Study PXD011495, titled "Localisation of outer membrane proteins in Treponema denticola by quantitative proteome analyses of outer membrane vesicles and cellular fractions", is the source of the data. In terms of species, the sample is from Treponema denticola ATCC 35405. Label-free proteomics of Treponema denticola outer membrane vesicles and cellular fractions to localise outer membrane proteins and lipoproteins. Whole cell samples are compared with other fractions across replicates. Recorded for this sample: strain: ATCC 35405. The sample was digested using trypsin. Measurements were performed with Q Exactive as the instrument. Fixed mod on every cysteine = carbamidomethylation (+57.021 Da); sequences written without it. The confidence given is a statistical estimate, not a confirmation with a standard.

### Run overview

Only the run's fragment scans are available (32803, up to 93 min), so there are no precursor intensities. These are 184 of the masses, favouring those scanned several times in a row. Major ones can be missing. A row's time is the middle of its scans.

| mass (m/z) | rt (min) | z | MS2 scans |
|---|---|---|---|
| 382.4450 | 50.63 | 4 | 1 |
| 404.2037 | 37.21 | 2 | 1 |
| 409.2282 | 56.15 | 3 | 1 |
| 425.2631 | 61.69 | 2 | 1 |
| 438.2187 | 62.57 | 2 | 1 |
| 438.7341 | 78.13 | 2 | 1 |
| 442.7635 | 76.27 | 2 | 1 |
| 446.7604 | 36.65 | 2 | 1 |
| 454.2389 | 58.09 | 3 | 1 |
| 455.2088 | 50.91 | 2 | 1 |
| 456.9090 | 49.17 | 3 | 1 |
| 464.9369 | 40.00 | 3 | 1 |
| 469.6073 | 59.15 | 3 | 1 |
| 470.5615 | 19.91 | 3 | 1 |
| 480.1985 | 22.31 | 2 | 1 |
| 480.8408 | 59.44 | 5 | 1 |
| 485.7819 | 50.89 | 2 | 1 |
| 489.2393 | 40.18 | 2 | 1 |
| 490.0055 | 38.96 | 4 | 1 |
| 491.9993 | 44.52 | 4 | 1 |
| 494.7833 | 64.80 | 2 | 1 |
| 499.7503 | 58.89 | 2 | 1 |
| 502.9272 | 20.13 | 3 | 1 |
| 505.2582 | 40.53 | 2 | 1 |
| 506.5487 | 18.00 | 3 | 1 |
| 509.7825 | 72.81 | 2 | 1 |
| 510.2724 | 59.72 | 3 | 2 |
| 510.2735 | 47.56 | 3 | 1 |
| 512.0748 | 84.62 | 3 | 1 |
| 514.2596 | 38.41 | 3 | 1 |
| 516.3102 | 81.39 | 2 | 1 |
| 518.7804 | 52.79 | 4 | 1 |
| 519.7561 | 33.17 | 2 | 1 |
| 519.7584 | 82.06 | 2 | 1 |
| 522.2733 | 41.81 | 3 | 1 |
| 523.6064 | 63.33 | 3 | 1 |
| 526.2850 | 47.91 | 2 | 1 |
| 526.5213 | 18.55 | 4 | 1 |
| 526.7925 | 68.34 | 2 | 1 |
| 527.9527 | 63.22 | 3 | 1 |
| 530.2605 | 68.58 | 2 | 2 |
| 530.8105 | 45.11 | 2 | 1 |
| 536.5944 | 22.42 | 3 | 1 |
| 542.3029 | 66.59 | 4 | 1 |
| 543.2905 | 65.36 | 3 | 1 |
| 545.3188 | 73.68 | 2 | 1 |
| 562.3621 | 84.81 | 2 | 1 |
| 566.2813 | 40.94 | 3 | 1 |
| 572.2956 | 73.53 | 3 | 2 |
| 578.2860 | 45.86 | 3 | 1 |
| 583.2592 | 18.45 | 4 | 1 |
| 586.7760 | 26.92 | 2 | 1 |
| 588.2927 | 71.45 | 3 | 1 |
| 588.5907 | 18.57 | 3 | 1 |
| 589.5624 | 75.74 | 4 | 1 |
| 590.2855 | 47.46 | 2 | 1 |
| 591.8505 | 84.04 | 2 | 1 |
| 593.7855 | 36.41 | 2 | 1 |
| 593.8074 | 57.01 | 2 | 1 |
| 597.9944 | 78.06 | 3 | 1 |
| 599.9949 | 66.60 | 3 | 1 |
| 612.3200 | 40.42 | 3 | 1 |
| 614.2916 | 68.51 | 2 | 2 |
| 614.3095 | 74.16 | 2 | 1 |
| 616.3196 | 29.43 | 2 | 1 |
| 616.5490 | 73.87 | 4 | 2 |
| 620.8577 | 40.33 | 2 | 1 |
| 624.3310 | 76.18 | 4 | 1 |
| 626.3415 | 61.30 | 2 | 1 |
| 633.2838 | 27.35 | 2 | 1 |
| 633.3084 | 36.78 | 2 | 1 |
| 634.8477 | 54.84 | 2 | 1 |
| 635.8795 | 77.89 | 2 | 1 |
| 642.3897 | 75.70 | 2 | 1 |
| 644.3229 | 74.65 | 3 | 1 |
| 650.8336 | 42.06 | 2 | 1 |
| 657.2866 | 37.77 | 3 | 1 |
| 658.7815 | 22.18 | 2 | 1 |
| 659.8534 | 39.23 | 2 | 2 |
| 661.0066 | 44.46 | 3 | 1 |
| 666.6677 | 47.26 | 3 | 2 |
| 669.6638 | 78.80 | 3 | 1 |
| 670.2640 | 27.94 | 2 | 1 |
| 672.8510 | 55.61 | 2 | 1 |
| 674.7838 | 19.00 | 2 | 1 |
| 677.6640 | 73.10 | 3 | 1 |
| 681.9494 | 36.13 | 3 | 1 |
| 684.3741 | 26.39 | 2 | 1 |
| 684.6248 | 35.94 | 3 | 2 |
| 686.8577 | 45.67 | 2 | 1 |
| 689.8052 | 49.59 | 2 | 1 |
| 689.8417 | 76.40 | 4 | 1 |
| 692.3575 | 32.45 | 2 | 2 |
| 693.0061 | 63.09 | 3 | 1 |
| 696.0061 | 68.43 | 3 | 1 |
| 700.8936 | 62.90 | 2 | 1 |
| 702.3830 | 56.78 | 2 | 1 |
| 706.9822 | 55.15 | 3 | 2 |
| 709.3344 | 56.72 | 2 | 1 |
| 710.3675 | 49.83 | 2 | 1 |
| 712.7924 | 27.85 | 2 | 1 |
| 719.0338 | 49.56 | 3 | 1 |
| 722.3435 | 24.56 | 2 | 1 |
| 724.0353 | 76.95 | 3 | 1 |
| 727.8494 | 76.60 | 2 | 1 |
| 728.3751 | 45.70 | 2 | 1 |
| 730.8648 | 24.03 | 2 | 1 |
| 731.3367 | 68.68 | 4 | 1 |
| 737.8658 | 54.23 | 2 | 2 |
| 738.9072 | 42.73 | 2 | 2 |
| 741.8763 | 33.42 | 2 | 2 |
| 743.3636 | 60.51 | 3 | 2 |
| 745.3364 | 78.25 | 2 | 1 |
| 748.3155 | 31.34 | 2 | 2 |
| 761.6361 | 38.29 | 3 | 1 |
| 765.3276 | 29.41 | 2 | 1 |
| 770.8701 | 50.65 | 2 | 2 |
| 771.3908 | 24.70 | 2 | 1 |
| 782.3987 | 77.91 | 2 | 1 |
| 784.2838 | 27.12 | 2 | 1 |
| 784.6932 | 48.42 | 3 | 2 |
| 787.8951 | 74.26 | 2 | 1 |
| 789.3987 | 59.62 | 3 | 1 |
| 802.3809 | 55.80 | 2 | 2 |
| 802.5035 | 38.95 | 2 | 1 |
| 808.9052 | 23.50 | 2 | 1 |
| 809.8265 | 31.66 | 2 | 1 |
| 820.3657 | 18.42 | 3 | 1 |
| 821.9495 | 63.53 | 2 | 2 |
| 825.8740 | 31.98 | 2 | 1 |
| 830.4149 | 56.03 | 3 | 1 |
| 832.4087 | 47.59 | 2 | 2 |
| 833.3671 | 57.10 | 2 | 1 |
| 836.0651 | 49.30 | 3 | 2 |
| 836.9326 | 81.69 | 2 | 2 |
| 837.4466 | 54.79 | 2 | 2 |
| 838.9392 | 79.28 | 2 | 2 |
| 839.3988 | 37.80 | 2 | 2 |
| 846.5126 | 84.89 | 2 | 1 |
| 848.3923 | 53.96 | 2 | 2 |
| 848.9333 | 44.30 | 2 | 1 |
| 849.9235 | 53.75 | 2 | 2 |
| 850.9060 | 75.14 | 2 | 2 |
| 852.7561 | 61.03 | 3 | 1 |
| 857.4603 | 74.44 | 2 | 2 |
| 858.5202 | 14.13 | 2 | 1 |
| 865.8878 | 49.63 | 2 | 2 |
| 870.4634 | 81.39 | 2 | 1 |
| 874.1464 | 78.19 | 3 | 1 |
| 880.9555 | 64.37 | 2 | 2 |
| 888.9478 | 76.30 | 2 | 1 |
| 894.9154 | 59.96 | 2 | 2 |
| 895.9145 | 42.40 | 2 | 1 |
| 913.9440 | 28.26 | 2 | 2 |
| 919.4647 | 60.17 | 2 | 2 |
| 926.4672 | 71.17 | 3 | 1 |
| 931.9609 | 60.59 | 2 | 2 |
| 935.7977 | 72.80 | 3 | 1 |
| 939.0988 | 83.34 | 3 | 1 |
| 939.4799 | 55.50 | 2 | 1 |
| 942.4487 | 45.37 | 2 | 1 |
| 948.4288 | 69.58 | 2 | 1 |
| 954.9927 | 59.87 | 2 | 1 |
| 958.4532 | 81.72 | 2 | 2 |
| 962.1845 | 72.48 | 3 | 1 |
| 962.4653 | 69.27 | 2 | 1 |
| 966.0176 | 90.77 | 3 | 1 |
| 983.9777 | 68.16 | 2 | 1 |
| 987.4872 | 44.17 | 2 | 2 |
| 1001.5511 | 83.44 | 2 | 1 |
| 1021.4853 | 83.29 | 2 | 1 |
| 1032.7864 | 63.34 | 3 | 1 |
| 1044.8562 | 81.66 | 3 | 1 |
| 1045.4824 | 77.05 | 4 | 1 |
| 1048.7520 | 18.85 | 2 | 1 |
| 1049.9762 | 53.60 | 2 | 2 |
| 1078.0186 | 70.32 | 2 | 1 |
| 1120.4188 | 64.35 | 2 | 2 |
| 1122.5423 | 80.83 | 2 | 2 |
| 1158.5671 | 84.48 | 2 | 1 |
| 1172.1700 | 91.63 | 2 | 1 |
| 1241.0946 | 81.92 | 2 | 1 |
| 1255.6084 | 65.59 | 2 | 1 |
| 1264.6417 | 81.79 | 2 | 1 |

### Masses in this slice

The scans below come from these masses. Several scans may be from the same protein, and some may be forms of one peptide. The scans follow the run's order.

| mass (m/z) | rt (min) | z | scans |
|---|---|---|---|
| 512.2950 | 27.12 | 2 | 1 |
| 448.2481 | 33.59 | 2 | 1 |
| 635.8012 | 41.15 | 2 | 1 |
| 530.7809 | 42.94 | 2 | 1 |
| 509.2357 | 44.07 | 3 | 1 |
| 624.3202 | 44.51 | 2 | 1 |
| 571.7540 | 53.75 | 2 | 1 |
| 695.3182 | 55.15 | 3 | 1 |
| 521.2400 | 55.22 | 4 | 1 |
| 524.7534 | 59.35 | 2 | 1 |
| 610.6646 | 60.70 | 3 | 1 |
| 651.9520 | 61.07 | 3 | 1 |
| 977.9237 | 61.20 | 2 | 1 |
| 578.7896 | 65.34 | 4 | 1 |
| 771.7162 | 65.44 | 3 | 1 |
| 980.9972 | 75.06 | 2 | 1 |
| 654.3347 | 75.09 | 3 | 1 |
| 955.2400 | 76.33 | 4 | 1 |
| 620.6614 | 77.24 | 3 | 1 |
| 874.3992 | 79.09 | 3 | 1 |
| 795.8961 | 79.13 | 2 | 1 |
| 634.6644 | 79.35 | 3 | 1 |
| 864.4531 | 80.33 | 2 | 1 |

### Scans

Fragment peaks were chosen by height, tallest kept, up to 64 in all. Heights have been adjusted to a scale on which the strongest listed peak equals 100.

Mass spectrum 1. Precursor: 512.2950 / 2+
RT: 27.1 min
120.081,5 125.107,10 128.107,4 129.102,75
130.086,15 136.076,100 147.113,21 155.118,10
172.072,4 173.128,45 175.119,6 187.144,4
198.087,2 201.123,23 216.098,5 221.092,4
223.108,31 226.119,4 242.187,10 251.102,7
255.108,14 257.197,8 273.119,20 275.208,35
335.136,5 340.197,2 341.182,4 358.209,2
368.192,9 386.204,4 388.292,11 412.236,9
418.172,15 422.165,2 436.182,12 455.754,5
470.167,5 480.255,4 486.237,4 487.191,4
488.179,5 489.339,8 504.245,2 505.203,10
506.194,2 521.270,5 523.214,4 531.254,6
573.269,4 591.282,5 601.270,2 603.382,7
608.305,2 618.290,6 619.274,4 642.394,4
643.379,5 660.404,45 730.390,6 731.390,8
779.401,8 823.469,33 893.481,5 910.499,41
Proposed sequence: LSYGNTIKK (99%)
From: ornithine decarboxylase (TDE_1109, Q73NP3)
What each peak is:
ion	m/z
y1-H2O	129.10
y1-NH3	130.09
immonium Y	136.08
y1	147.11
internal-GN	172.07
a2	173.13
internal-NT-H2O	198.09
b2	201.12
internal-NT	216.10
internal-YG	221.09
internal-SY-CO	223.11
internal-IK	242.19
internal-SY	251.10
internal-GNT-H2O	255.11
y2-H2O	257.20
internal-GNT	273.12
y2	275.21
internal-YGN	335.14
internal-GNTI	386.20
y3	388.29
y7^2+	412.24
internal-SYGN	422.17
internal-YGNT	436.18
y8^2+	455.75
y4	489.34
y5	603.38
b6-H2O	618.29
b6-NH3	619.27
y6-H2O	642.39
y6-NH3	643.38
y6	660.40
y7	823.47
y8-NH3	893.48
y8	910.50

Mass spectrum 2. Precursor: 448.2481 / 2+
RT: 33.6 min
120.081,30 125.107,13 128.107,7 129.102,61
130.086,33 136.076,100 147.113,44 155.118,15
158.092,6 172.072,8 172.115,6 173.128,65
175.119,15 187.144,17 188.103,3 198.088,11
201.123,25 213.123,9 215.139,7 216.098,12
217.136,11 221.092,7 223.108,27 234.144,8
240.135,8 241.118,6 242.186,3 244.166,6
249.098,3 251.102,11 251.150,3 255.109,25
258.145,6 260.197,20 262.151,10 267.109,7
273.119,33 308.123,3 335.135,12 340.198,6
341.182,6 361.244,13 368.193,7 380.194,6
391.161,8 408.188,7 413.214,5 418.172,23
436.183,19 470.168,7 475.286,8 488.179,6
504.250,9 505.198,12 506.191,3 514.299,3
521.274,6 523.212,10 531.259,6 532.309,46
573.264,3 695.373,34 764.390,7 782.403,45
Against scan 1, the neutral mass is about 128.09 Da lighter. Shared peaks include that scan's b2 and y1. Moved by the same mass: scan 1's y3 to 260.20 (y2 here), y4 to 361.24 (y3 here), y5 to 475.29 (y4 here), y6 to 532.31 (y5 here), y7 to 695.37 (y6 here).
Proposed sequence: LSYGNTIK (99%)
From: ornithine decarboxylase (TDE_1109, Q73NP3)
What each peak is:
ion	m/z
y1-H2O	129.10
y1-NH3	130.09
immonium Y	136.08
y1	147.11
internal-GN	172.07
a2	173.13
internal-TI-CO	187.14
internal-NT-CO	188.10
internal-NT-H2O	198.09
b2	201.12
internal-TI	215.14
internal-NT	216.10
internal-YG	221.09
internal-SY-CO	223.11
y2-H2O	242.19
internal-SY	251.10
internal-GNT-H2O	255.11
y5-NH3^2+	258.15
y2	260.20
internal-GNT	273.12
internal-SYG	308.12
internal-YGN	335.14
y3	361.24
internal-YGNT	436.18
y4	475.29
y5-H2O	514.30
y5	532.31
y6	695.37
y7-H2O	764.39
y7	782.40

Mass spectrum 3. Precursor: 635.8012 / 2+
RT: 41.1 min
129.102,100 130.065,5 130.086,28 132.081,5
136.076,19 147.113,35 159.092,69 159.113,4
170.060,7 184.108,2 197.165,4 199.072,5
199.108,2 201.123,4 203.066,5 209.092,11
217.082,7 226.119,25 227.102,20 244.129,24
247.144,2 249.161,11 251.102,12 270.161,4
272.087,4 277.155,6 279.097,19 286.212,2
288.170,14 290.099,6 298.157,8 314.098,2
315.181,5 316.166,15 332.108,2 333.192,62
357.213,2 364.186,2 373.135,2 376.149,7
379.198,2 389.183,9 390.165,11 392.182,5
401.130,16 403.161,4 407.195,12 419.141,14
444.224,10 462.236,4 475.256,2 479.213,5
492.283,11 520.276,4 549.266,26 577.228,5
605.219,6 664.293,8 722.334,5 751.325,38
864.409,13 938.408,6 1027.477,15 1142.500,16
Proposed sequence: KDYISDSEWK (99%)
From: ornithine decarboxylase (TDE_1109, Q73NP3)
What each peak is:
ion	m/z
y1-H2O	129.10
y1-NH3	130.09
immonium Y	136.08
y1	147.11
immonium W	159.09
internal-SE-H2O	199.07
internal-IS	201.12
internal-SD	203.07
internal-SE	217.08
b2-H2O	226.12
b2-NH3	227.10
b2	244.13
internal-YI-CO	249.16
internal-DY-CO	251.10
internal-SDS-H2O	272.09
internal-YI	277.16
internal-DY	279.10
internal-SDS	290.10
internal-DSE-H2O	314.10
y2-H2O	315.18
y2-NH3	316.17
internal-DSE	332.11
y2	333.19
internal-YIS	364.19
a3	379.20
b3-H2O	389.18
b3-NH3	390.17
internal-DYI	392.18
internal-SEW	403.16
b3	407.20
internal-SDSE	419.14
y3-H2O	444.22
y3	462.24
internal-DYIS	479.21
a4	492.28
b4	520.28
y4	549.27
y5	664.29
b6	722.33
y6	751.33
y7	864.41
b8	938.41
y8	1027.48
y9	1142.50

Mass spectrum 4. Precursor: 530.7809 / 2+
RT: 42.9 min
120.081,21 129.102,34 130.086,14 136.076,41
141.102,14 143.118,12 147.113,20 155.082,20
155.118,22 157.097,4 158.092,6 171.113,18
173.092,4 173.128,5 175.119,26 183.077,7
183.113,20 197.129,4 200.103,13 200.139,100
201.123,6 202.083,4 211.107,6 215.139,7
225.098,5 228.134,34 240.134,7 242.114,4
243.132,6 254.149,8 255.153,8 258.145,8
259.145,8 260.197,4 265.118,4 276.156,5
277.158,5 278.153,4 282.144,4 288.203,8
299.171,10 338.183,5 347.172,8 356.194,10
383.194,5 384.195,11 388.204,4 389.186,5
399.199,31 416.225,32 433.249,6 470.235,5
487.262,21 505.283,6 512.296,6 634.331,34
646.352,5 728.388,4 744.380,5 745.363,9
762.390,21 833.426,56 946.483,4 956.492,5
Proposed sequence: NIAQFAPGSR (99%)
From: ornithine decarboxylase (TDE_1109, Q73NP3)
What each peak is:
ion	m/z
immonium F	120.08
internal-PG	155.08
y1-NH3	158.09
y1	175.12
internal-AQ	200.10
a2	200.14
b2-NH3	211.11
b2	228.13
internal-PGS	242.11
b3-NH3	282.14
b3	299.17
internal-AQF	347.17
y4-NH3	399.20
y4	416.23
y5-NH3	470.24
y5	487.26
y6	634.33
y7-H2O	744.38
y7-NH3	745.36
y7	762.39
y8	833.43

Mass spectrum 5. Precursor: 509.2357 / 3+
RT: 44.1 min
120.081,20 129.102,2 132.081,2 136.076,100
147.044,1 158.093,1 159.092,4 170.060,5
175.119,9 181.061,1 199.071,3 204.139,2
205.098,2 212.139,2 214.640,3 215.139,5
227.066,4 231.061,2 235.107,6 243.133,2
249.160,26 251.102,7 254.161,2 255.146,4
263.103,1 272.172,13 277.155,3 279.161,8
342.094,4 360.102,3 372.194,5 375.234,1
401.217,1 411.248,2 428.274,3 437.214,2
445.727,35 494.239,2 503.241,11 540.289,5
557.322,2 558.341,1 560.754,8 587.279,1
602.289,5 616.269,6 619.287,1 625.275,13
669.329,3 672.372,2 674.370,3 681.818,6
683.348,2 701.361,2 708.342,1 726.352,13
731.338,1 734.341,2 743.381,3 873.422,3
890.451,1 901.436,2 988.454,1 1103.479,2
Proposed sequence: YLEDDFGEERPR (99%)
From: ornithine decarboxylase (TDE_1109, Q73NP3)
What each peak is:
ion	m/z
immonium F	120.08
immonium Y	136.08
y1-NH3	158.09
y1	175.12
internal-FG	205.10
y3^2+	214.64
internal-LE-CO	215.14
internal-DD	231.06
internal-DF-CO	235.11
internal-LE	243.13
a2	249.16
y2-H2O	254.16
y2-NH3	255.15
internal-DF	263.10
y2	272.17
b2	277.16
y4^2+	279.16
internal-EDD-H2O	342.09
internal-EDD	360.10
y6^2+	372.19
y3-NH3	411.25
y3	428.27
y7-NH3^2+	437.21
y7^2+	445.73
y8-H2O^2+	494.24
y8^2+	503.24
y4-NH3	540.29
y9^2+	560.75
y10-H2O^2+	616.27
y10^2+	625.28
y5-NH3	669.33
y11^2+	681.82
y6-NH3	726.35
y6	743.38
y7-NH3	873.42
y7	890.45
y8-NH3	988.45
y9-NH3	1103.48

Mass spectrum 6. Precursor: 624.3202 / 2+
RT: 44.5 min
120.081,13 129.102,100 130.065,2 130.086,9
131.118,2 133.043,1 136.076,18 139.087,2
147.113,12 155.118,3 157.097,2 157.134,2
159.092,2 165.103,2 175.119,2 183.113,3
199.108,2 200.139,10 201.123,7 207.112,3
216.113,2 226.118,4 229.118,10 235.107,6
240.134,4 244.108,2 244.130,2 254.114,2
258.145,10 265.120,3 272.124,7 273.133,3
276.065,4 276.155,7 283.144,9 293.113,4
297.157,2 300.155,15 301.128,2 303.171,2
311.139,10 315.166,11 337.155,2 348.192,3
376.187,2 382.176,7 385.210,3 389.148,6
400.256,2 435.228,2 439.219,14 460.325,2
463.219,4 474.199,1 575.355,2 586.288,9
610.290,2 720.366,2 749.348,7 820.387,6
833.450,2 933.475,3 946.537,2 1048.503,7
Proposed sequence: AKDIAYFYEK (99%)
From: ornithine decarboxylase (TDE_1109, Q73NP3)
What each peak is:
ion	m/z
immonium F	120.08
y1-H2O	129.10
y1-NH3	130.09
immonium Y	136.08
y1	147.11
b2-NH3	183.11
b2	200.14
y2-H2O	258.15
y2	276.16
b3-H2O	297.16
internal-DIA	300.16
b3	315.17
internal-IAY	348.19
internal-AYF	382.18
y3	439.22
internal-DIAY	463.22
internal-YFY	474.20
y4	586.29
y5	749.35
y6	820.39
y7	933.48
y8	1048.50

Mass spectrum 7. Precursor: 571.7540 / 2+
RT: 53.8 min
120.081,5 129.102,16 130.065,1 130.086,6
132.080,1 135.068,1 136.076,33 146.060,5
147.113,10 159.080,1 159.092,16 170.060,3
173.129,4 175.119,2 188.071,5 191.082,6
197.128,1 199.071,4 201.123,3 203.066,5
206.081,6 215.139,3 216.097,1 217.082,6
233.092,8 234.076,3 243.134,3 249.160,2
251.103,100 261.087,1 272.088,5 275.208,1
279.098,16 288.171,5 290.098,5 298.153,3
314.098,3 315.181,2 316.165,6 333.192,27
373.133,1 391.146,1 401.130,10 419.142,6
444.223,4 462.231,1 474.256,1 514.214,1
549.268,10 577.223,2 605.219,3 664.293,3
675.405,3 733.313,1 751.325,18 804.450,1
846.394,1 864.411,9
Compared with scan 3, this peptide measures about 128.09 Da lighter. Shared peaks include that scan's y1, y2, y3, y4, y5, y6 and y7. Moved by the same mass: scan 3's b3 to 279.10 (b2 here).
Proposed sequence: DYISDSEWK (99%)
From: ornithine decarboxylase (TDE_1109, Q73NP3)
What each peak is:
ion	m/z
y1-H2O	129.10
y1-NH3	130.09
immonium Y	136.08
y1	147.11
immonium W	159.09
internal-IS-CO	173.13
internal-SE-H2O	199.07
internal-IS	201.12
internal-SD	203.07
internal-SE	217.08
a2	251.10
b2-H2O	261.09
internal-SDS-H2O	272.09
b2	279.10
internal-SDS	290.10
y2-H2O	315.18
y2-NH3	316.17
y2	333.19
internal-SDSE	419.14
y3-H2O	444.22
y3	462.23
y4	549.27
y5	664.29
y6-H2O	733.31
y6	751.33
y7-H2O	846.39
y7	864.41

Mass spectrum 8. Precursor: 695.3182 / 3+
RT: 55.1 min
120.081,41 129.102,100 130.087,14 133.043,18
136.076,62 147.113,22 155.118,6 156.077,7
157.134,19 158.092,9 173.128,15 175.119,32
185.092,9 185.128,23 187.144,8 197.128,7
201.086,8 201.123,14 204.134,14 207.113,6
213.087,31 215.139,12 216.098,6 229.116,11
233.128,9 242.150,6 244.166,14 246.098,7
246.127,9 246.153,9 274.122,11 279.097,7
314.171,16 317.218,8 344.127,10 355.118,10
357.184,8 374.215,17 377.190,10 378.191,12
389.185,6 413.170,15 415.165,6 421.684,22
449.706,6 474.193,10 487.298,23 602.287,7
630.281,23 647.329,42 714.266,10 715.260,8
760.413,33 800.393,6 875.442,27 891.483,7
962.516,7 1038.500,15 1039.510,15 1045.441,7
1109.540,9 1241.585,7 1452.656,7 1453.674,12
Proposed sequence: KFGCHPDMAYDLCIQAR via the M+2 peak (99%)
From: ornithine decarboxylase (TDE_1109, Q73NP3)
What each peak is:
ion	m/z
immonium F	120.08
immonium C(cam)	133.04
immonium Y	136.08
y1-NH3	158.09
y1	175.12
y2	246.15
internal-PDM	344.13
internal-GCH	355.12
y3-NH3	357.18
y3	374.22
b7-NH3^2+	413.17
internal-PDMA	415.17
b7^2+	421.68
y4	487.30
a5	602.29
b5	630.28
y5	647.33
y6	760.41
y7	875.44
y8	1038.50
y8 iso1	1039.51
y9	1109.54
y12	1452.66

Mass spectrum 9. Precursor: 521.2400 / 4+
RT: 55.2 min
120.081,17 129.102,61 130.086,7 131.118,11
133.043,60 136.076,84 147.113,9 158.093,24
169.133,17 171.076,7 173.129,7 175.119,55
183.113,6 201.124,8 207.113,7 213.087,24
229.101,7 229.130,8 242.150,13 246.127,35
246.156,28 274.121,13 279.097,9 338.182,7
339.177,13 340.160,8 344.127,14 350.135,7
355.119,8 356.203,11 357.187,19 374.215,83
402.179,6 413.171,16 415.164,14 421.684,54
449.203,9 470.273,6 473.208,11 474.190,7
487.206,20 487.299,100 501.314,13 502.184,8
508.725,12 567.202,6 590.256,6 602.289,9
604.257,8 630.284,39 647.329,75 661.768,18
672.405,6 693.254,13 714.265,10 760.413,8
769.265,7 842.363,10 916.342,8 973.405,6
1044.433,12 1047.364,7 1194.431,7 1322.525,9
Proposed sequence: KFGCHPDMAYDLCIQAR (99%)
From: ornithine decarboxylase (TDE_1109, Q73NP3)
What each peak is:
ion	m/z
immonium F	120.08
immonium C(cam)	133.04
immonium Y	136.08
y1-NH3	158.09
y1	175.12
internal-PD	213.09
y2-NH3	229.13
internal-IQ	242.15
internal-LC-CO	246.13
y2	246.16
internal-LC	274.12
internal-YD	279.10
internal-PDM	344.13
internal-AYD	350.14
internal-GCH	355.12
y3-H2O	356.20
y3-NH3	357.19
y3	374.22
internal-CIQ	402.18
b7-NH3^2+	413.17
internal-PDMA	415.16
b7^2+	421.68
y4-NH3	470.27
b8^2+	487.21
y4	487.30
internal-FGCH	502.18
a5	602.29
b10^2+	604.26
b5	630.28
y5	647.33
b11^2+	661.77
internal-PDMAYD	693.25
y6	760.41
b7	842.36
b8	973.41
b9	1044.43
b11	1322.53

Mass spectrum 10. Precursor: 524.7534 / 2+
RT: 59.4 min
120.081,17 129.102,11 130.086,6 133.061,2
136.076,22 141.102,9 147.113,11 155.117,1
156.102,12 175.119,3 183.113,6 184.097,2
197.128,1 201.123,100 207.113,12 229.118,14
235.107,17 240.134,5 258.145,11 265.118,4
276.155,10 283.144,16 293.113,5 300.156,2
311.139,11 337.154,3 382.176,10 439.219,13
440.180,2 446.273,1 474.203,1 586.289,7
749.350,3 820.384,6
Compared with scan 6, the neutral mass is about 199.13 Da lighter. Recurring here: that scan's y1, y2, y3, y4, y5 and y6.
Proposed sequence: DIAYFYEK (99%)
From: ornithine decarboxylase (TDE_1109, Q73NP3)
What each peak is:
ion	m/z
immonium F	120.08
y1-H2O	129.10
y1-NH3	130.09
immonium Y	136.08
y1	147.11
a2	201.12
internal-AY-CO	207.11
b2	229.12
internal-AY	235.11
y2-H2O	258.15
internal-YE-CO	265.12
y2	276.16
internal-YF-CO	283.14
internal-YE	293.11
b3	300.16
internal-YF	311.14
internal-AYF	382.18
y3	439.22
internal-FYE	440.18
internal-YFY	474.20
y4	586.29
y5	749.35
y6	820.38

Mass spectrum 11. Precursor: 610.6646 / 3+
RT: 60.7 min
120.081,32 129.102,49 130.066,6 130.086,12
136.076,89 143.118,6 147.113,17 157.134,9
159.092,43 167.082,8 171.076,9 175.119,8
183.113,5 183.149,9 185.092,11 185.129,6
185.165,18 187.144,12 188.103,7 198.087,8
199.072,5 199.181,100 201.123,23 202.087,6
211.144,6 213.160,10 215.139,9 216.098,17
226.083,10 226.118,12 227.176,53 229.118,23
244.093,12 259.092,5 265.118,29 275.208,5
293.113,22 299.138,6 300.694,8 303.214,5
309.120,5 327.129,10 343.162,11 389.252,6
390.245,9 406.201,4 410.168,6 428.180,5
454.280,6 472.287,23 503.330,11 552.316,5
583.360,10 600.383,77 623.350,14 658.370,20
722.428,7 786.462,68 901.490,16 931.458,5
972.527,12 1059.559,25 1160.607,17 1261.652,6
Proposed sequence: ILVENTTSADWPLSRK (99%)
From: ornithine decarboxylase (TDE_1109, Q73NP3)
What each peak is:
ion	m/z
y1-H2O	129.10
y1-NH3	130.09
y1	147.11
immonium W	159.09
internal-LS-H2O	183.11
internal-PL-CO	183.15
internal-LV-CO	185.17
internal-NT-CO	188.10
internal-NT-H2O	198.09
a2	199.18
internal-LS	201.12
internal-PL	211.14
internal-LV	213.16
internal-NT	216.10
internal-EN-H2O	226.08
b2	227.18
internal-VE	229.12
internal-EN	244.09
y5^2+	300.69
y2	303.21
internal-VEN	343.16
y3	390.25
internal-PLSR	454.28
y4	503.33
y5-NH3	583.36
y5	600.38
y6	786.46
y7	901.49
y8	972.53
y9	1059.56
y10	1160.61
y11	1261.65

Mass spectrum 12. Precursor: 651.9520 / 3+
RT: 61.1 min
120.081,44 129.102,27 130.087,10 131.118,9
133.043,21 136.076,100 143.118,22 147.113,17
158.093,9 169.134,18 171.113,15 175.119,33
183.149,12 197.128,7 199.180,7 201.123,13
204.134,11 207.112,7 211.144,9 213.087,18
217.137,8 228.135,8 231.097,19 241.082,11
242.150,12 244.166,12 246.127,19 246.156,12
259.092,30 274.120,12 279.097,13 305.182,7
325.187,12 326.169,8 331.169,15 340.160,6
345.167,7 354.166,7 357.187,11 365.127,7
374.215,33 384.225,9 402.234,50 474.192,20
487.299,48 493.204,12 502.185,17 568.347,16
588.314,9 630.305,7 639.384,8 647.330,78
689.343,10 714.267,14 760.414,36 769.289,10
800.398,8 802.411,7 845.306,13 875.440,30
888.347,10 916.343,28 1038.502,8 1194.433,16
Compared with scan 9, this peptide measures about 128.10 Da lighter. Shared peaks include scan 9's y1, y2, y3, y4, y5 and y6. Moved by the same mass: that scan's b5 to 502.19 (b4 here), b7 to 714.27 (b6 here), b8 to 845.31 (b7 here), b9 to 916.34 (b8 here), b11 to 1194.43 (b10 here).
Proposed sequence: FGCHPDMAYDLCIQAR (99%)
From: ornithine decarboxylase (TDE_1109, Q73NP3)
What each peak is:
ion	m/z
immonium F	120.08
immonium C(cam)	133.04
immonium Y	136.08
y1-NH3	158.09
y1	175.12
internal-PD	213.09
internal-IQ	242.15
internal-LC-CO	246.13
y2	246.16
internal-LC	274.12
internal-YD	279.10
y3-NH3	357.19
b3	365.13
y3	374.22
a4	474.19
y4	487.30
b4	502.19
y5-NH3	630.31
y5	647.33
b6	714.27
y6	760.41
b7	845.31
y7	875.44
a8	888.35
b8	916.34
y8	1038.50
b10	1194.43

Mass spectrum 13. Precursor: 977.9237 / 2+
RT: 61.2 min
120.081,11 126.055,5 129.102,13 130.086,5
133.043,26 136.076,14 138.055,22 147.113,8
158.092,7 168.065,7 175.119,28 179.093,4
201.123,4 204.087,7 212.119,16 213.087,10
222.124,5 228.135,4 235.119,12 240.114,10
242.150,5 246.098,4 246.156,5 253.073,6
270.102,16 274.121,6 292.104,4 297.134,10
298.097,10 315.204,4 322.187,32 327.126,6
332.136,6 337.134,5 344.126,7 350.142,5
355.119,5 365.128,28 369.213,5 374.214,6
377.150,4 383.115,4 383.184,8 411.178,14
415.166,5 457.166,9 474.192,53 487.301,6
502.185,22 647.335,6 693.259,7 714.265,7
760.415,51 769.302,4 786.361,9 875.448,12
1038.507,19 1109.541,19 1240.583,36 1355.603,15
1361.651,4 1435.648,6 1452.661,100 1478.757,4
Proposed sequence: FGCHPDMAYDLCIQAR via the M+1 peak (99%)
From: ornithine decarboxylase (TDE_1109, Q73NP3)
What each peak is:
ion	m/z
immonium F	120.08
immonium C(cam)	133.04
immonium Y	136.08
y1-NH3	158.09
y1	175.12
internal-PD	213.09
internal-HP	235.12
internal-IQ	242.15
y2	246.16
internal-CH-CO	270.10
internal-LC	274.12
internal-CH	298.10
a3	337.13
internal-PDM	344.13
internal-GCH	355.12
b3	365.13
y3	374.21
internal-PDMA	415.17
a4	474.19
y4	487.30
b4	502.19
y5	647.34
internal-PDMAYD	693.26
b6	714.27
y6	760.42
y13-H2O^2+	786.36
y7	875.45
y8	1038.51
y9	1109.54
y10	1240.58
y11	1355.60
y12-NH3	1435.65
y12	1452.66

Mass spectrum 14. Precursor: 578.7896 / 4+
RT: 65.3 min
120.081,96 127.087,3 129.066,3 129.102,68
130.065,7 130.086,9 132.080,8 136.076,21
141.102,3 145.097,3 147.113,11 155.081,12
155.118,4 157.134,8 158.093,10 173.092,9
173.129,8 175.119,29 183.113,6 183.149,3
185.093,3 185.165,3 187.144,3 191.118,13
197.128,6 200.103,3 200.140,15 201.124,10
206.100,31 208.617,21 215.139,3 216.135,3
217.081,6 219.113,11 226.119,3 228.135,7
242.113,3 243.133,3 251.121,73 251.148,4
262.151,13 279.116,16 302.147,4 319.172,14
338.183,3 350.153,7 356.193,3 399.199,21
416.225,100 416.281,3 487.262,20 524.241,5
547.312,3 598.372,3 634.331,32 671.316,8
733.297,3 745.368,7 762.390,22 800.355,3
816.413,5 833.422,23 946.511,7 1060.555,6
Compared with scan 4, this peptide measures about 1251.58 Da heavier. The peaks in common include scan 4's y1, y4, y5, y6, y7 and y8.
Proposed sequence: MFATDSKDDLKNIAQFAPGSR (99%)
From: ornithine decarboxylase (TDE_1109, Q73NP3)
What each peak is:
ion	m/z
immonium F	120.08
internal-PG-CO	127.09
internal-AT-CO	145.10
internal-PG	155.08
y1-NH3	158.09
internal-AT	173.09
y1	175.12
internal-FA-CO	191.12
y4-NH3^2+	200.10
internal-NI-CO	200.14
y4^2+	208.62
internal-SK	216.14
internal-TD	217.08
internal-FA	219.11
internal-APG	226.12
internal-NI	228.14
internal-PGS	242.11
a2	251.12
y2	262.15
b2	279.12
y3-NH3	302.15
y3	319.17
b3	350.15
y4-NH3	399.20
y4	416.23
y5	487.26
y6	634.33
y7-NH3	745.37
y7	762.39
y8	833.42
y9	946.51
y10	1060.56

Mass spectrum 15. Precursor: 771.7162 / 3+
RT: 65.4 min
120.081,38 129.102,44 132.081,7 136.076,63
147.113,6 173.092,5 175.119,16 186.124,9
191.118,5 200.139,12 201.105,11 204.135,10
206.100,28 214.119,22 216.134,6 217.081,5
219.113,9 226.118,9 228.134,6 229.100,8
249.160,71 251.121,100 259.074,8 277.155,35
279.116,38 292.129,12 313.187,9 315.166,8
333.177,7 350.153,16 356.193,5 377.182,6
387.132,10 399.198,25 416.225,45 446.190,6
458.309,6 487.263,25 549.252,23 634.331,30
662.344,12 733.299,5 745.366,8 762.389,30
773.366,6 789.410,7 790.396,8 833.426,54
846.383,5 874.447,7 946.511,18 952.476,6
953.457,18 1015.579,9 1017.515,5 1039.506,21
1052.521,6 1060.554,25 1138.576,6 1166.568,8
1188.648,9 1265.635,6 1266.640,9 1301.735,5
Proposed sequence: MFATDSKDDLKNIAQFAPGSR via the M+1 peak (99%)
From: ornithine decarboxylase (TDE_1109, Q73NP3)
What each peak is:
ion	m/z
immonium F	120.08
internal-AT	173.09
y1	175.12
internal-FA-CO	191.12
internal-NI-CO	200.14
internal-SK	216.13
internal-TD	217.08
internal-FA	219.11
internal-APG	226.12
internal-NI	228.13
a2	251.12
b2	279.12
internal-IAQ	313.19
b3	350.15
y4-NH3	399.20
y4	416.23
internal-DSKD	446.19
y5	487.26
y6	634.33
y7-NH3	745.37
y7	762.39
y8	833.43
y9	946.51
y19^2+	1017.52
y10	1060.55
y11	1188.65
y12	1301.74

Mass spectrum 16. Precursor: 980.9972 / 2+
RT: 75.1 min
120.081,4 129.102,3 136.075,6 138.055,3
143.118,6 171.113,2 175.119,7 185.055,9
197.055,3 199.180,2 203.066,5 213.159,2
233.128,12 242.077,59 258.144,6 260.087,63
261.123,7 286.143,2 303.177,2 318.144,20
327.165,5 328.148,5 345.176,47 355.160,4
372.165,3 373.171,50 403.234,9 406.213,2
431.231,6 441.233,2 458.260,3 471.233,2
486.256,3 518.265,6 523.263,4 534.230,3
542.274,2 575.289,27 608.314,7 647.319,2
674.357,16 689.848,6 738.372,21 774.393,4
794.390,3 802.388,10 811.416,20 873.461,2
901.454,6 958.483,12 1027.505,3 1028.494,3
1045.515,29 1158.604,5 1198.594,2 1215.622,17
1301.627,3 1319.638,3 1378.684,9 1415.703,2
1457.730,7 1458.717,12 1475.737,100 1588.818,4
Proposed sequence: DSGLIPYGISFHVGSQQR (99%)
From: ornithine decarboxylase (TDE_1109, Q73NP3)
What each peak is:
ion	m/z
immonium F	120.08
immonium Y	136.08
internal-GL-CO	143.12
internal-GL	171.11
y1	175.12
b2-H2O	185.06
b2	203.07
internal-PY-CO	233.13
b3-H2O	242.08
internal-SGL	258.14
b3	260.09
internal-PY	261.12
y2	303.18
internal-PYG	318.14
a4	345.18
b4-H2O	355.16
internal-SFH	372.17
b4	373.17
y3	431.23
a5	458.26
internal-SFHV	471.23
b5	486.26
y4	518.27
y9^2+	523.26
y5	575.29
y11^2+	608.31
y6	674.36
y12^2+	689.85
y13^2+	738.37
y7-NH3	794.39
y7	811.42
y8	958.48
y9-H2O	1027.51
y9-NH3	1028.49
y9	1045.52
y10	1158.60
y11-NH3	1198.59
y11	1215.62
y12	1378.68
y13-H2O	1457.73
y13-NH3	1458.72
y13	1475.74
y14	1588.82

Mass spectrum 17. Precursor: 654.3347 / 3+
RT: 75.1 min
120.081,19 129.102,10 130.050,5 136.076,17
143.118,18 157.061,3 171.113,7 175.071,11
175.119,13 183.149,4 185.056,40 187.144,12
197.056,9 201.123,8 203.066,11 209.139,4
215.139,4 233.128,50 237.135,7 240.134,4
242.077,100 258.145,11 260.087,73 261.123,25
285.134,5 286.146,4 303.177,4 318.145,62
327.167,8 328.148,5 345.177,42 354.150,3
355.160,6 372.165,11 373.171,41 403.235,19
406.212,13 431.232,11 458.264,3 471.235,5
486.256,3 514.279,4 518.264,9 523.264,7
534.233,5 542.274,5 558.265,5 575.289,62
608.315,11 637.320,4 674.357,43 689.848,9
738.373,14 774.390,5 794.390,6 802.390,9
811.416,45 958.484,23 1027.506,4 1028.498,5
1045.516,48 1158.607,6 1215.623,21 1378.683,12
Same neutral mass as scan 16, at another charge and at about the same time. Recurring here: that scan's y9, y9^2+, y10, y11, y11^2+, y12, y12^2+ and y13^2+.
Proposed sequence: DSGLIPYGISFHVGSQQR (99%)
From: ornithine decarboxylase (TDE_1109, Q73NP3)
What each peak is:
ion	m/z
immonium F	120.08
immonium Y	136.08
internal-GL-CO	143.12
internal-GL	171.11
a2	175.07
y1	175.12
b2-H2O	185.06
internal-IS	201.12
b2	203.07
internal-HV-CO	209.14
internal-PY-CO	233.13
internal-HV	237.14
internal-SGL-H2O	240.13
b3-H2O	242.08
internal-SGL	258.15
b3	260.09
internal-PY	261.12
internal-FH	285.13
y2	303.18
internal-PYG	318.15
a4	345.18
b4-H2O	355.16
internal-SFH	372.17
b4	373.17
y7^2+	406.21
y3	431.23
a5	458.26
y8-NH3^2+	471.24
b5	486.26
y4	518.26
y9^2+	523.26
y5-NH3	558.27
y5	575.29
y11^2+	608.32
y6	674.36
y12^2+	689.85
y13^2+	738.37
y7-NH3	794.39
y7	811.42
y8	958.48
y9-H2O	1027.51
y9-NH3	1028.50
y9	1045.52
y10	1158.61
y11	1215.62
y12	1378.68

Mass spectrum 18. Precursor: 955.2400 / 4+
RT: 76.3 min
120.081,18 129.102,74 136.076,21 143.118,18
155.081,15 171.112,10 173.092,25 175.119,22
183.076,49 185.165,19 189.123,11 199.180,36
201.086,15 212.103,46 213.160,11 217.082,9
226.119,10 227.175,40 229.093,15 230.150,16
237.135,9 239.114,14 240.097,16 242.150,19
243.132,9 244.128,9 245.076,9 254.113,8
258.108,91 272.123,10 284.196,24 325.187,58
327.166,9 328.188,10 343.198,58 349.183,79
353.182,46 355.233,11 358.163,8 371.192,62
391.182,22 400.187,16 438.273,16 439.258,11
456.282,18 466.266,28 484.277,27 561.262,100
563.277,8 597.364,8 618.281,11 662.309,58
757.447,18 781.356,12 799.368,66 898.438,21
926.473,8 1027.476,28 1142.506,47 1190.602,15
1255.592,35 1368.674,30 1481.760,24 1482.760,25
Proposed sequence: unassigned

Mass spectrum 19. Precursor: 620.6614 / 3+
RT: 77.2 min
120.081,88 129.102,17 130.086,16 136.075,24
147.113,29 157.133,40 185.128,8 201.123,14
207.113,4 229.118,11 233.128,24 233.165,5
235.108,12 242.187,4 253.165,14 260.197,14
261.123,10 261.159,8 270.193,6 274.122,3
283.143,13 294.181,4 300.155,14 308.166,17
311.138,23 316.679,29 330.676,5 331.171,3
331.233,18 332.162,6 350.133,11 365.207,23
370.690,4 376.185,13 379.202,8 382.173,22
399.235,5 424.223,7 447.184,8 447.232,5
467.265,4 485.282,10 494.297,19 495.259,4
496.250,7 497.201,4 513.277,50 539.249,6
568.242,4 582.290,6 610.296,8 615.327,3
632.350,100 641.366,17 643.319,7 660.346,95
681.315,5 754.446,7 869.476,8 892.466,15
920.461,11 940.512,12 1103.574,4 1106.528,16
Proposed sequence: LRENFPYADIFYAIK (99%)
From: ornithine decarboxylase (TDE_1109, Q73NP3)
What each peak is:
ion	m/z
immonium F	120.08
y1-H2O	129.10
y1-NH3	130.09
immonium Y	136.08
y1	147.11
internal-AI-CO	157.13
internal-AI	185.13
internal-DI-CO	201.12
internal-YA-CO	207.11
internal-DI	229.12
internal-PY-CO	233.13
internal-IF-CO	233.17
internal-YA	235.11
y2-H2O	242.19
b2-NH3	253.17
y2	260.20
internal-PY	261.12
internal-IF	261.16
b2	270.19
internal-FY-CO	283.14
internal-ADI	300.16
internal-FY	311.14
b5^2+	330.68
y3	331.23
internal-PYA	332.16
internal-YAD	350.13
b6-NH3^2+	370.69
internal-DIF	376.19
b6^2+	379.20
internal-FYA	382.17
b3	399.24
internal-IFY	424.22
internal-PYAD	447.18
a4	485.28
y4	494.30
internal-IFYA	495.26
b8^2+	496.25
b4	513.28
internal-DIFY	539.25
a5	632.35
y5	641.37
b5-NH3	643.32
b5	660.35
y6	754.45
y7	869.48
a7	892.47
b7	920.46
y8	940.51
y9	1103.57
b9	1106.53

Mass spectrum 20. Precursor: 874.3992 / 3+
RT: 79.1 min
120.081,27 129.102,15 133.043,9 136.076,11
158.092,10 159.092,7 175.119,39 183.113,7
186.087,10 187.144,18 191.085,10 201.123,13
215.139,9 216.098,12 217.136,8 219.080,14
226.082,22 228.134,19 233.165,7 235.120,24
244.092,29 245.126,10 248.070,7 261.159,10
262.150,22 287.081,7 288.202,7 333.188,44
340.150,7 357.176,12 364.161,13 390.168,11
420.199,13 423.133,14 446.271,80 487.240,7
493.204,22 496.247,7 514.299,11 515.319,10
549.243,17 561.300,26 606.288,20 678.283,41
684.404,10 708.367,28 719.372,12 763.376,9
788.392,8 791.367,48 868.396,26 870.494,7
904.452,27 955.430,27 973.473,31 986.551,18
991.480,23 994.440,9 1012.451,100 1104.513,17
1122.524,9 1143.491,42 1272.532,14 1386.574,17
Proposed sequence: ANPHEEIISMLNEMGSCFDIASR (99%)
From: ornithine decarboxylase (TDE_1109, Q73NP3)
What each peak is:
ion	m/z
immonium F	120.08
immonium C(cam)	133.04
a2	158.09
y1	175.12
internal-IS-H2O	183.11
b2	186.09
internal-SM-CO	191.09
internal-IS	201.12
internal-NE-CO	216.10
internal-SM	219.08
internal-NE-H2O	226.08
internal-LN	228.13
internal-PH	235.12
internal-NE	244.09
y2-NH3	245.13
internal-SC	248.07
y2	262.15
y3	333.19
internal-LNE	357.18
internal-PHE	364.16
b4	420.20
internal-CFD	423.13
y4	446.27
b9-H2O^2+	487.24
internal-PHEE	493.20
b9^2+	496.25
b5	549.24
y5	561.30
internal-PHEEI	606.29
b6	678.28
y6	708.37
internal-PHEEII	719.37
a7	763.38
b7	791.37
y7	868.40
b8	904.45
y8	955.43
b9-H2O	973.47
b9	991.48
y9-H2O	994.44
y9	1012.45
b10-H2O	1104.51
b10	1122.52
y10	1143.49
y11	1272.53
y12	1386.57

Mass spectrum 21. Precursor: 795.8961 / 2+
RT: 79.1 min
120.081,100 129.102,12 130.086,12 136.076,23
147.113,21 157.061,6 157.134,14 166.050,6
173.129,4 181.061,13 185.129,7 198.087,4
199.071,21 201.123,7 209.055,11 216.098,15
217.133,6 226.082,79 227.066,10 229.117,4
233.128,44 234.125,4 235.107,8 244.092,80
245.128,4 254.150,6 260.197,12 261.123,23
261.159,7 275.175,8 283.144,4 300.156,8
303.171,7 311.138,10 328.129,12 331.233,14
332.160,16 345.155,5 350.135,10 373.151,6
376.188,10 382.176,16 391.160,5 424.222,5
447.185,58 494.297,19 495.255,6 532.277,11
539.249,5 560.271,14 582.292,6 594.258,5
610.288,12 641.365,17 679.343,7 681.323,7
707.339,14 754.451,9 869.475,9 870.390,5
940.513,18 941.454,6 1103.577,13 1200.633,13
Compared with scan 19, this peptide measures about 269.18 Da lighter. Shared peaks include scan 19's y2, y3, y4, y5, y6, y7, y8 and y9. Shifted by that mass: scan 19's b4 to 244.09 (b2 here), b5 to 391.16 (b3 here).
Proposed sequence: ENFPYADIFYAIK (99%)
From: ornithine decarboxylase (TDE_1109, Q73NP3)
What each peak is:
ion	m/z
immonium F	120.08
y1-H2O	129.10
y1-NH3	130.09
immonium Y	136.08
y1	147.11
internal-AI-CO	157.13
internal-AI	185.13
internal-DI-CO	201.12
a2	216.10
internal-FP-CO	217.13
b2-H2O	226.08
b2-NH3	227.07
internal-DI	229.12
internal-PY-CO	233.13
internal-YA	235.11
b2	244.09
internal-FP	245.13
y2	260.20
internal-PY	261.12
internal-IF	261.16
internal-FY-CO	283.14
internal-ADI	300.16
internal-FY	311.14
y3	331.23
internal-PYA	332.16
internal-YAD	350.14
b3-H2O	373.15
internal-DIF	376.19
internal-FYA	382.18
b3	391.16
internal-IFY	424.22
internal-PYAD	447.19
y4	494.30
internal-DIFY	539.25
internal-PYADI	560.27
y5	641.37
internal-PYADIF	707.34
y6	754.45
y7	869.48
y8	940.51
y9	1103.58
y10	1200.63

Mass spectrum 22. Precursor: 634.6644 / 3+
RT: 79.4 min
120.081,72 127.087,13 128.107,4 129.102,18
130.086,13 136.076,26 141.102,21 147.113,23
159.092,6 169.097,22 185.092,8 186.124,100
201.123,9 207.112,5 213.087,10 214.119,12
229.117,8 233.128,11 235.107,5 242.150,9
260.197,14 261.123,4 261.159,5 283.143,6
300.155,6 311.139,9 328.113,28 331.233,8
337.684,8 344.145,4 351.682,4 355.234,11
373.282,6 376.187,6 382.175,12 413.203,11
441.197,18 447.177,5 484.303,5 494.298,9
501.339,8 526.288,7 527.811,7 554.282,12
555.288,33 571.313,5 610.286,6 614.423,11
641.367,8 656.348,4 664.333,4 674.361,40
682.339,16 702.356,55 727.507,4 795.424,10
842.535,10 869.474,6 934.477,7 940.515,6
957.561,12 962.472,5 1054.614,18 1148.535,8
Compared with scan 19, the neutral mass is about 42.01 Da heavier. Recurring here: that scan's y1, y2, y3, y4, y5, y7 and y8. Moved by the same mass, divided by the ion's charge: scan 19's b4 to 555.29, b5 to 702.36, b5^2+ to 351.68, b7 to 962.47, b9 to 1148.54.
Proposed sequence: [Acetyl]-LRENFPYADIFYAIK (75%); alternatively none of these (25%)
From: ornithine decarboxylase (TDE_1109, Q73NP3), if the peptide is right
What each peak is:
ion	m/z
immonium F	120.08
a1	128.11
y1-H2O	129.10
y1-NH3	130.09
immonium Y	136.08
y1	147.11
y2	260.20
internal-ADI	300.16
y3	331.23
b5^2+	351.68
internal-DIF	376.19
internal-FYA	382.18
y4	494.30
b4	555.29
y5	641.37
a5	674.36
b5	702.36
y7	869.47
a7	934.48
y8	940.52
b7	962.47
b9	1148.54

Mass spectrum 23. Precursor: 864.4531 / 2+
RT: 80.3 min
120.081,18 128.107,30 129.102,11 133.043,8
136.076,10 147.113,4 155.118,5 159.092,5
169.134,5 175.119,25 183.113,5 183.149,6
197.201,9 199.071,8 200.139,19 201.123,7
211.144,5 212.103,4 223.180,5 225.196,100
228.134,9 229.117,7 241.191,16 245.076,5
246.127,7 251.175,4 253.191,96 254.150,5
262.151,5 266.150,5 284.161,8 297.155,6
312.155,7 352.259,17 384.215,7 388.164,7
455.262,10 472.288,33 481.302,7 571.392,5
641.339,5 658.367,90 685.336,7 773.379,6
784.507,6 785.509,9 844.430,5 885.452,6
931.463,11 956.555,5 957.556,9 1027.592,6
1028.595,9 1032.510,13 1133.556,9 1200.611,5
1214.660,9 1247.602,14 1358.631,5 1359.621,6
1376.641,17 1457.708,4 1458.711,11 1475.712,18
Proposed sequence: [Delta:H(2)C(2)]-ILVENTTSADWPLSR (85%); alternatively none of these (15%)
From: ornithine decarboxylase (TDE_1109, Q73NP3)
What each peak is:
ion	m/z
immonium W	159.09
y1	175.12
internal-LS-H2O	183.11
internal-PL-CO	183.15
internal-LS	201.12
internal-PL	211.14
a2	225.20
internal-VE	229.12
b2	253.19
y2	262.15
b3	352.26
y4-NH3	455.26
y4	472.29
b4	481.30
y5-NH3	641.34
y5	658.37
y7	844.43
y8	931.46
y9	1032.51
y10	1133.56
y11	1247.60
y12-H2O	1358.63
y12-NH3	1359.62
y12	1376.64
y13-H2O	1457.71
y13	1475.71

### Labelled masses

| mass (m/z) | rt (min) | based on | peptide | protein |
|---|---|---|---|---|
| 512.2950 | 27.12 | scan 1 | LSYGNTIKK | ornithine decarboxylase (Q73NP3) |
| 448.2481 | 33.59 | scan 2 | LSYGNTIK | ornithine decarboxylase (Q73NP3) |
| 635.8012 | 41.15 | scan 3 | KDYISDSEWK | ornithine decarboxylase (Q73NP3) |
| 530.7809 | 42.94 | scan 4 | NIAQFAPGSR | ornithine decarboxylase (Q73NP3) |
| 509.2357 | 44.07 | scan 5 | YLEDDFGEERPR | ornithine decarboxylase (Q73NP3) |
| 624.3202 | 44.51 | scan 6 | AKDIAYFYEK | ornithine decarboxylase (Q73NP3) |
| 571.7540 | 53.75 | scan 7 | DYISDSEWK | ornithine decarboxylase (Q73NP3) |
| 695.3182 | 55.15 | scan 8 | KFGCHPDMAYDLCIQAR via the M+2 peak | ornithine decarboxylase (Q73NP3) |
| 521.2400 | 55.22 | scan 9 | KFGCHPDMAYDLCIQAR | ornithine decarboxylase (Q73NP3) |
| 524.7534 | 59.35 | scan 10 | DIAYFYEK | ornithine decarboxylase (Q73NP3) |
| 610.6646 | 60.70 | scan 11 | ILVENTTSADWPLSRK | ornithine decarboxylase (Q73NP3) |
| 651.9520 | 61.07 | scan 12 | FGCHPDMAYDLCIQAR | ornithine decarboxylase (Q73NP3) |
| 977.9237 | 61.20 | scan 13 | FGCHPDMAYDLCIQAR via the M+1 peak | ornithine decarboxylase (Q73NP3) |
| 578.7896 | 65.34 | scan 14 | MFATDSKDDLKNIAQFAPGSR | ornithine decarboxylase (Q73NP3) |
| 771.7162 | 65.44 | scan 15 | MFATDSKDDLKNIAQFAPGSR via the M+1 peak | ornithine decarboxylase (Q73NP3) |
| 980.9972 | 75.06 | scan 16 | DSGLIPYGISFHVGSQQR | ornithine decarboxylase (Q73NP3) |
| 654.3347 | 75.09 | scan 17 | DSGLIPYGISFHVGSQQR | ornithine decarboxylase (Q73NP3) |
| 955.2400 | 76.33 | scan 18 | not assigned | - |
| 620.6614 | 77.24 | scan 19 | LRENFPYADIFYAIK | ornithine decarboxylase (Q73NP3) |
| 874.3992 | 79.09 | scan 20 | ANPHEEIISMLNEMGSCFDIASR | ornithine decarboxylase (Q73NP3) |
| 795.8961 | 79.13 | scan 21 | ENFPYADIFYAIK | ornithine decarboxylase (Q73NP3) |
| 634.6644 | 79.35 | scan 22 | [Acetyl]-LRENFPYADIFYAIK (uncertain) | ornithine decarboxylase (Q73NP3), if the peptide is right |
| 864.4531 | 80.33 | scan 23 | [Delta:H(2)C(2)]-ILVENTTSADWPLSR | ornithine decarboxylase (Q73NP3) |

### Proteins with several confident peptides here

- Scans 1, 2, 3, 4, 5, 6, 7, 8, 9, 10, 11, 12, 13, 14, 15, 16, 17, 19, 20, 21 and 23: 17 peptides of ornithine decarboxylase (TDE_1109, Q73NP3). These scans cover residues 4-13, 41-78, 94-112, 116-136, 141-190 and 247-258 of its 389 residues. Scan 22 may belong here too.